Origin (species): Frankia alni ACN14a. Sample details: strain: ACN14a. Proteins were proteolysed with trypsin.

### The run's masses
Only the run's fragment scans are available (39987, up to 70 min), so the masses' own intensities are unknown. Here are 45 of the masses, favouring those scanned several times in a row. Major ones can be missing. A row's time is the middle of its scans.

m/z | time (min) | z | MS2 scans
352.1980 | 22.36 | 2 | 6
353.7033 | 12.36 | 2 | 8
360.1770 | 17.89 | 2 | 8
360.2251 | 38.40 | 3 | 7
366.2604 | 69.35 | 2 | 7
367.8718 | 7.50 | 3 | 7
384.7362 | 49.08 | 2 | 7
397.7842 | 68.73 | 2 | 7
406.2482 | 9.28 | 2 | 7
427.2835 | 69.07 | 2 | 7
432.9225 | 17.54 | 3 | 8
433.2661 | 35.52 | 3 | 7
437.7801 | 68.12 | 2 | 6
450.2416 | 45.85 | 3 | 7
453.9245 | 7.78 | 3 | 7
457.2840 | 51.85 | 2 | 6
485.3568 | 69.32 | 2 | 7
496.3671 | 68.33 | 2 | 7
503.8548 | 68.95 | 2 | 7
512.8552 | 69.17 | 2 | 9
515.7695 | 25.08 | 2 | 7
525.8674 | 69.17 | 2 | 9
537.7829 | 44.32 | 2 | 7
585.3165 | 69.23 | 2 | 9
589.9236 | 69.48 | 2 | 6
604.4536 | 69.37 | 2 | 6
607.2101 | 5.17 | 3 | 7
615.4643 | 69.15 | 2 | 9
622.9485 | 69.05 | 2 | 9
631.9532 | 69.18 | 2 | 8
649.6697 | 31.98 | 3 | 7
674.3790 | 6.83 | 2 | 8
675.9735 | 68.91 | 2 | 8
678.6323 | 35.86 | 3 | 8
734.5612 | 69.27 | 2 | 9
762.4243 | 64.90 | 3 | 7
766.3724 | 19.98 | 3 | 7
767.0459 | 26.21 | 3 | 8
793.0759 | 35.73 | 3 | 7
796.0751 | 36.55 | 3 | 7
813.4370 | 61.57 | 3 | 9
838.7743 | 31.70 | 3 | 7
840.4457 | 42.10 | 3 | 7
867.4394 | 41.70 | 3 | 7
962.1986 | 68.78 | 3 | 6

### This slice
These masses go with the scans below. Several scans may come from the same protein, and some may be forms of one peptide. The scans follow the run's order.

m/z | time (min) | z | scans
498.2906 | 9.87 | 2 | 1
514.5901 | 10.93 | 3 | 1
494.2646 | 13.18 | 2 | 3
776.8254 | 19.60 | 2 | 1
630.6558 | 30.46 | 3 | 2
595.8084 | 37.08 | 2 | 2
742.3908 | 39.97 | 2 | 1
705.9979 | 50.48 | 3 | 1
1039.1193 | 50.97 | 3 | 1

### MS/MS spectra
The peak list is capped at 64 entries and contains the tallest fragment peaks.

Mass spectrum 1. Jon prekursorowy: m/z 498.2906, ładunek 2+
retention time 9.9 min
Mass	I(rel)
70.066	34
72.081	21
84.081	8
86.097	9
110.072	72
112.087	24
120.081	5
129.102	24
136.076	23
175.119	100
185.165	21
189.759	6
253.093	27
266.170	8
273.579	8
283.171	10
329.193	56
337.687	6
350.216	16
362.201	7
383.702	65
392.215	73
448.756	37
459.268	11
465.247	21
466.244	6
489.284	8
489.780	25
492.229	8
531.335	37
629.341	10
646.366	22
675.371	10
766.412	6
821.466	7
Annotated peaks:
ion	m/z
y1 +R	175.119
y4 +ISR	531.335
y4²⁺	266.170
y5 +D	646.366
y6²⁺ +H	392.215
y7²⁺ +L	448.756
b3 +VLH	350.216
b4 +D	465.247
b7 +ISR	821.466
y5-NH3	629.341
y6-NH3²⁺	383.702
a2	185.165
p-H2O²⁺	489.284
p-NH3²⁺	489.780
internal-HD	253.093
imm. V	72.081
imm. L/I	86.097
imm. H	110.072
imm. R-NH3	112.087
ID: VLHDISRR
Estimated confidence: confident, 99%
Source protein: Acyl-CoA dehydrogenase (FRAAL3056, Q0RLA5)

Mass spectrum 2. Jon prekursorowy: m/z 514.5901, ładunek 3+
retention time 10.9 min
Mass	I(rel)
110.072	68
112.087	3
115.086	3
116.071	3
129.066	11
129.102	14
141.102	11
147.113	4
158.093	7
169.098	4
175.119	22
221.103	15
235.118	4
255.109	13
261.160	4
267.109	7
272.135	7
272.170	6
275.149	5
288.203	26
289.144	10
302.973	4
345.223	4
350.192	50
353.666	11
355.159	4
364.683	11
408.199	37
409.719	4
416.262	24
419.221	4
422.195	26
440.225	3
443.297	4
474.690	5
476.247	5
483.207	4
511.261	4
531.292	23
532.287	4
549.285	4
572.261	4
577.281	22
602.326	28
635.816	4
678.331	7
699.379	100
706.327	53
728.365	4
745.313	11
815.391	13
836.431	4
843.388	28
Annotated peaks:
ion	m/z
y1 +R	175.119
y3 +LG	345.223
y4 +A	416.262
y5 +D	531.292
y6 +A	602.326
y7 +P	699.379
y7²⁺	350.192
y8 +H	836.431
y12²⁺	635.816
y13³⁺ +R	476.247
b2 +DR	272.135
b4 +PA	440.225
b5 +H	577.281
b5²⁺	289.144
b6 +E	706.327
b6²⁺	353.666
b7 +H	843.388
b7²⁺	422.195
y1-NH3	158.093
y8-H2O²⁺	409.719
b2-NH3	255.109
a5	549.285
a6	678.331
a7	815.391
internal-PA-CO	141.102
internal-PA	169.098
internal-HP	235.118
internal-HE	267.109
internal-PADA	355.159
internal-PAHEH	572.261
imm. H	110.072
imm. R-NH3	112.087
ID: DRPAHEHPADALGR
Estimated confidence: confident, 99%
Source protein: TetR-family transcriptional regulator (FRAAL2359, Q0RN81)

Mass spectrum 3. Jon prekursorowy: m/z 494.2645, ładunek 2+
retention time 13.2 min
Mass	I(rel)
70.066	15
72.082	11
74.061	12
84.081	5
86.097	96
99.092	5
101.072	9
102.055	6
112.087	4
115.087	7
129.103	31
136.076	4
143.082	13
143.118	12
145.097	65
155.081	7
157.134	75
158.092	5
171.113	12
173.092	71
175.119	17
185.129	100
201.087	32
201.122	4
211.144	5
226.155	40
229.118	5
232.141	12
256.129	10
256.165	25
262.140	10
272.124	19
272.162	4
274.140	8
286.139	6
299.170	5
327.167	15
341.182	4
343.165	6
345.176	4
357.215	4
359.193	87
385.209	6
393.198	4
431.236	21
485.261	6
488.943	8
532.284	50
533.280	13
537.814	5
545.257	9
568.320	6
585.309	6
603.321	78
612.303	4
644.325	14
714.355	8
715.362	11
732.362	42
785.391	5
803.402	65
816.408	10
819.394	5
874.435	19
Annotated peaks:
ion	m/z
y1 +R	175.119
y2 +G	232.141
y4 +AQ	431.236
y5 +T	532.284
y6 +A	603.321
y7 +E	732.362
y8 +A	803.402
y9 +A	874.435
b2 +LA	185.129
b3 +A	256.165
b4 +E	385.209
y1-NH3	158.092
y6-H2O	585.309
y7-H2O	714.355
y8-H2O	785.391
y8-H2O²⁺	393.198
a2	157.134
a4	357.215
p-H2O²⁺	485.261
internal-AA-CO	115.087
internal-AA	143.082
internal-AE	201.087
internal-AAE	272.124
imm. T	74.061
imm. L/I	86.097
imm. Q	101.072
imm. E	102.055
imm. R-NH3	112.087
ID: LAAEATAQGR
Estimated confidence: confident, 99%
Source protein: DAGKc domain-containing protein (FRAAL6079, Q0RCX1)
Apparently also in the isolation window: TATAVADPKD, 2+, precursor 494.75. Ions: b2 173.092, y2 262.140, b3 274.140, b4 345.176, y3 359.193, y5 545.257, y6 644.325, y7 715.362, y8 816.408

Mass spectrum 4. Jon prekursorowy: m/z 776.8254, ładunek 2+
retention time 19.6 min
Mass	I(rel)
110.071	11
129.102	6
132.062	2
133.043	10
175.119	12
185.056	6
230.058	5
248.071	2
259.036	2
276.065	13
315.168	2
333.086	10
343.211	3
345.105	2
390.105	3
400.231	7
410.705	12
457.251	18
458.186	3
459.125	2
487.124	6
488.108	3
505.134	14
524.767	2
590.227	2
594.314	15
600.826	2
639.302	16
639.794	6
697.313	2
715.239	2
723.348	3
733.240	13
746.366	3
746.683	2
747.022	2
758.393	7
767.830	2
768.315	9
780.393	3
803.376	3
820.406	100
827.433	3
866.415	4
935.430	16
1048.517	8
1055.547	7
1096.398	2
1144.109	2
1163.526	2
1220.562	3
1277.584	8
Annotated peaks:
ion	m/z
y1 +R	175.119
y3 +PA	343.211
y4 +G	400.231
y5 +G	457.251
y6 +H	594.314
y7 +E	723.348
y8 +P	820.406
y8²⁺	410.705
y9 +D	935.430
y10 +L	1048.517
y10²⁺	524.767
y12 +GD	1220.562
y13 +G	1277.584
y13²⁺	639.302
b2 +C[Carbamidomethyl]D	276.065
b3 +G	333.086
b4 +G	390.105
b5 +D	505.134
b7 +LD	733.240
b10 +PEH	1096.398
y8-NH3	803.376
b5-H2O	487.124
b7-H2O	715.239
a1	133.043
a2	248.071
p-NH3²⁺	768.315
internal-DGGD	345.105
imm. H	110.071
ID: C[Carbamidomethyl]DGGDLDPEHGGPAR
Estimated confidence: confident, 99%
Source protein: Oxidoreductase molybdopterin-binding domain-containing protein (FRAAL4914, Q0RG34)

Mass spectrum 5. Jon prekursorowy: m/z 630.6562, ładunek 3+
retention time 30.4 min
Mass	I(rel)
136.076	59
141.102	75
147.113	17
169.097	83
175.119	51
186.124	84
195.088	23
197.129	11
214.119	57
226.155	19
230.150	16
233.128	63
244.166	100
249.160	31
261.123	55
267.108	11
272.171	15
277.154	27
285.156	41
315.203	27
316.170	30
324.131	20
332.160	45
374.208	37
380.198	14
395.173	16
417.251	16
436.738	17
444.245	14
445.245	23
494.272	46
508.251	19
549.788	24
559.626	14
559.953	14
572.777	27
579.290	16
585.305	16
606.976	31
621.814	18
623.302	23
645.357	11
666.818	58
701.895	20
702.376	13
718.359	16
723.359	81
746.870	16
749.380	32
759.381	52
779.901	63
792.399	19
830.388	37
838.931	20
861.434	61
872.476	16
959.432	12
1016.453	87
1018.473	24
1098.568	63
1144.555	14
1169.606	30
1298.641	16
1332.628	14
Annotated peaks:
ion	m/z
y1 +R	175.119
y4 +GYV	494.272
y5²⁺ +H	316.170
y6 +A	702.376
y7 +G	759.381
y7²⁺	380.198
y8 +L	872.476
y8²⁺	436.738
y10 +PE	1098.568
y10²⁺	549.788
y11 +A	1169.606
y11²⁺	585.305
y12 +E	1298.641
y13²⁺ +H	718.359
y14²⁺ +G	746.870
y16²⁺ +AL	838.931
y16³⁺	559.626
b2 +NV	214.119
b3 +A	285.156
b8	792.399
b13-NH3²⁺	621.814
a2	186.124
internal-GHE	324.131
imm. Y	136.076
ID: NVALGHEAPELGAHGYVR
Estimated confidence: confident, 99%
Source protein: Acyl-CoA dehydrogenase (FRAAL3056, Q0RLA5)
Apparently also in the isolation window: APYLLSTKGEAEGEEAPK, 3+, precursor 630.66. Ions: y1 147.113, b2 169.097, y2 244.166, y3 315.203, b3 332.160, y4 444.245, b4 445.245, b6 645.357, y8 830.388, y9 959.432, y10 1016.453, y11 1144.555, y13 1332.628

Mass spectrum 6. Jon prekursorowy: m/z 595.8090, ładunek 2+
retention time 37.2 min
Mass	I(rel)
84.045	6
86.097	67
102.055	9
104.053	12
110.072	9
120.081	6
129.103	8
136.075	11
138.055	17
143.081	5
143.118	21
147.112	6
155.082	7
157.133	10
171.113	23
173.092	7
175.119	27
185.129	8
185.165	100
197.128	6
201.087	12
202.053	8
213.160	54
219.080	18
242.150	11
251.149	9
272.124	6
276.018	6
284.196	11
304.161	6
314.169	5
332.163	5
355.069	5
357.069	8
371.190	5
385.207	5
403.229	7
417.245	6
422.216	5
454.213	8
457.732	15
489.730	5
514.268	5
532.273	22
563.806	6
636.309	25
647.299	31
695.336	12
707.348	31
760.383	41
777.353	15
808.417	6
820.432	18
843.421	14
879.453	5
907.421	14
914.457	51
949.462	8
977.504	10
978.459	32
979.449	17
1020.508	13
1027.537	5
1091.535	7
Annotated peaks:
ion	m/z
y1 +R	175.119
y2 +E	304.161
y5 +GFQ	636.309
y6 +A	707.348
y7 +L	820.432
y9 +AE	1020.508
b2 +VA	171.113
b3 +A	242.150
b4 +E	371.190
a2	143.118
internal-AAE	272.124
internal-AEL	314.169
internal-AAEL	385.207
imm. E-H2O	84.045
imm. L/I	86.097
imm. E	102.055
imm. F	120.081
ID: VAAELAGFQER
Estimated confidence: probable, 90%
Source protein: DAGKc domain-containing protein (FRAAL6079, Q0RCX1)
Apparently also in the isolation window: VLAM[Oxidation]LDEVER, 2+, precursor 595.81. Ions: b2 213.160, b3 284.196, y3 403.229, y4 532.273, y5 647.299, y6 760.383, y7 907.421, y8 978.459, y9 1091.535

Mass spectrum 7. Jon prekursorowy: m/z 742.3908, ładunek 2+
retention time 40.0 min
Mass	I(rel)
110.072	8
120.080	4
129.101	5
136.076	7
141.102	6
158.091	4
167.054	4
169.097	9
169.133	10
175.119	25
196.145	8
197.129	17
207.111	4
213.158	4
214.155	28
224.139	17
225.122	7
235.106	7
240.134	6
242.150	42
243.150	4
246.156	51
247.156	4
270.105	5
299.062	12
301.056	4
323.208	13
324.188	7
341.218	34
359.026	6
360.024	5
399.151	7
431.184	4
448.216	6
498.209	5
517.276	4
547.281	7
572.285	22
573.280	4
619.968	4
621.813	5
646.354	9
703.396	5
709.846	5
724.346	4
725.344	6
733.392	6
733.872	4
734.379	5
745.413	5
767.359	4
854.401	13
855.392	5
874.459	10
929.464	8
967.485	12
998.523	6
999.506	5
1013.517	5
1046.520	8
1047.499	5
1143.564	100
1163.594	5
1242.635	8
Annotated peaks:
ion	m/z
y1 +R	175.119
y4 +SGE	448.216
y5 +V	547.281
y6 +V	646.354
y7 +V	745.413
y8 +E	874.459
y10 +GD	1046.520
y11 +P	1143.564
y11²⁺	572.285
y12 +V	1242.635
y12²⁺	621.813
b2 +QL	242.150
b3 +V	341.218
y1-NH3	158.091
y4-NH3	431.184
b2-H2O	224.139
b2-NH3	225.122
b3-H2O	323.208
b3-NH3	324.188
b12-NH3	1163.594
a2	214.155
p-H2O²⁺	733.392
p-NH3²⁺	733.872
internal-VP-CO	169.133
internal-VP	197.129
internal-LV	213.158
internal-PGDE	399.151
b2 M+1	243.150
p-NH3²⁺ M+1	734.379
ID: QLVPGDEVVVSGER
Estimated confidence: confident, 99%
Source protein: Uncharacterized protein (FRAAL5666, Q0RE16)

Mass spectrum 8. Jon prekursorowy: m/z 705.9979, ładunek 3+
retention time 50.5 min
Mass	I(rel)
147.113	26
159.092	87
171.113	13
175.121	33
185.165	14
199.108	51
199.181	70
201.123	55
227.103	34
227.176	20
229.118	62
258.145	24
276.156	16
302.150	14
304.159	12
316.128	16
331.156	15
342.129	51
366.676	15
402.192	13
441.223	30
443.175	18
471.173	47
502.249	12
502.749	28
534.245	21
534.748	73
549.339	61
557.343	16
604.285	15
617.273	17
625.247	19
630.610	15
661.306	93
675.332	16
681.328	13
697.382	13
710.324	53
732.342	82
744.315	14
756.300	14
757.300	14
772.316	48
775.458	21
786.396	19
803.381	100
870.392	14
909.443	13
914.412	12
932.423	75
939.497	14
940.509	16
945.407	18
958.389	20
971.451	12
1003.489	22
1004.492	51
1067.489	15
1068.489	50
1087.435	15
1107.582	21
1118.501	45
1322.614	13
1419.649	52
Annotated peaks:
ion	m/z
y1 +R	175.121
y2 +E	304.159
y3 +H	441.223
y4 +Y	604.285
y5 +G	661.306
y5²⁺	331.156
y6 +A	732.342
y6²⁺	366.676
y7 +A	803.381
y7²⁺	402.192
y8 +E	932.423
y9 +W	1118.501
y12 +PGF	1419.649
y12²⁺	710.324
y16²⁺	945.407
y16³⁺	630.610
b2 +LL	227.176
y8-H2O	914.412
a2	199.181
internal-PE-CO	199.108
internal-PE	227.103
internal-PGF	302.150
internal-WE	316.128
internal-PED	342.129
internal-PEDE	471.173
internal-PGFWE	617.273
internal-PEDEPG	625.247
imm. W	159.092
ID: LLPEDEPGFWEAAGYHER
Estimated confidence: confident, 99%
Source protein: Oxidoreductase molybdopterin-binding domain-containing protein (FRAAL4914, Q0RG34)

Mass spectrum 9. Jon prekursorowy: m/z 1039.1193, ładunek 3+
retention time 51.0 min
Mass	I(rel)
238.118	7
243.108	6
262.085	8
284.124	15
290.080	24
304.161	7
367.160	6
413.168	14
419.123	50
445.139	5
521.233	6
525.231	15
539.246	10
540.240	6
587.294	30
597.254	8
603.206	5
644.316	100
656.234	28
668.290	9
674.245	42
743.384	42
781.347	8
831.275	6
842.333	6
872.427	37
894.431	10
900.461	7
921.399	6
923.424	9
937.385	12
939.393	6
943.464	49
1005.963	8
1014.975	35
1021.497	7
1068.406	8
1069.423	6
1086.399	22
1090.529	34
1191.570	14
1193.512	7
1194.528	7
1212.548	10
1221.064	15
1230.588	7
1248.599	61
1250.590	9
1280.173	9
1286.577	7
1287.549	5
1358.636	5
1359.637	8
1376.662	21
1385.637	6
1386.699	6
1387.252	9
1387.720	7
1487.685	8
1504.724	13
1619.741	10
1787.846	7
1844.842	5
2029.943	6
Annotated peaks: none
ID: unidentified

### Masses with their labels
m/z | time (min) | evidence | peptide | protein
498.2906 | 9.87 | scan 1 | VLHDISRR | Acyl-CoA dehydrogenase (Q0RLA5)
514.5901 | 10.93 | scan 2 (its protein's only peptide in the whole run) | DRPAHEHPADALGR | TetR-family transcriptional regulator (Q0RN81) (rests on one peptide)
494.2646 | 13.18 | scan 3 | LAAEATAQGR | DAGKc domain-containing protein (Q0RCX1)
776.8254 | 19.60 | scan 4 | C[Carbamidomethyl]DGGDLDPEHGGPAR | Oxidoreductase molybdopterin-binding domain-containing protein (Q0RG34)
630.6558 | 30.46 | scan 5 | NVALGHEAPELGAHGYVR | Acyl-CoA dehydrogenase (Q0RLA5)
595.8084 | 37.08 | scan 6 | VAAELAGFQER | DAGKc domain-containing protein (Q0RCX1)
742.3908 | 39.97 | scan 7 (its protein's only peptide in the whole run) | QLVPGDEVVVSGER | Uncharacterized protein (Q0RE16) (rests on one peptide)
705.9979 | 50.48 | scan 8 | LLPEDEPGFWEAAGYHER | Oxidoreductase molybdopterin-binding domain-containing protein (Q0RG34)
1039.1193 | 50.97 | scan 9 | no label | -

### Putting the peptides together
- Scans 1 and 5: 2 peptides of Acyl-CoA dehydrogenase (FRAAL3056, Q0RLA5). These scans cover residues 210-227 and 343-350 of its 447 residues.
- Scans 3 and 6: 2 peptides of DAGKc domain-containing protein (FRAAL6079, Q0RCX1). These scans cover residues 64-73 and 122-132 of its 309 residues.
- Scans 4 and 8: 2 peptides of Oxidoreductase molybdopterin-binding domain-containing protein (FRAAL4914, Q0RG34). These scans cover residues 139-153 and 173-190 of its 202 residues.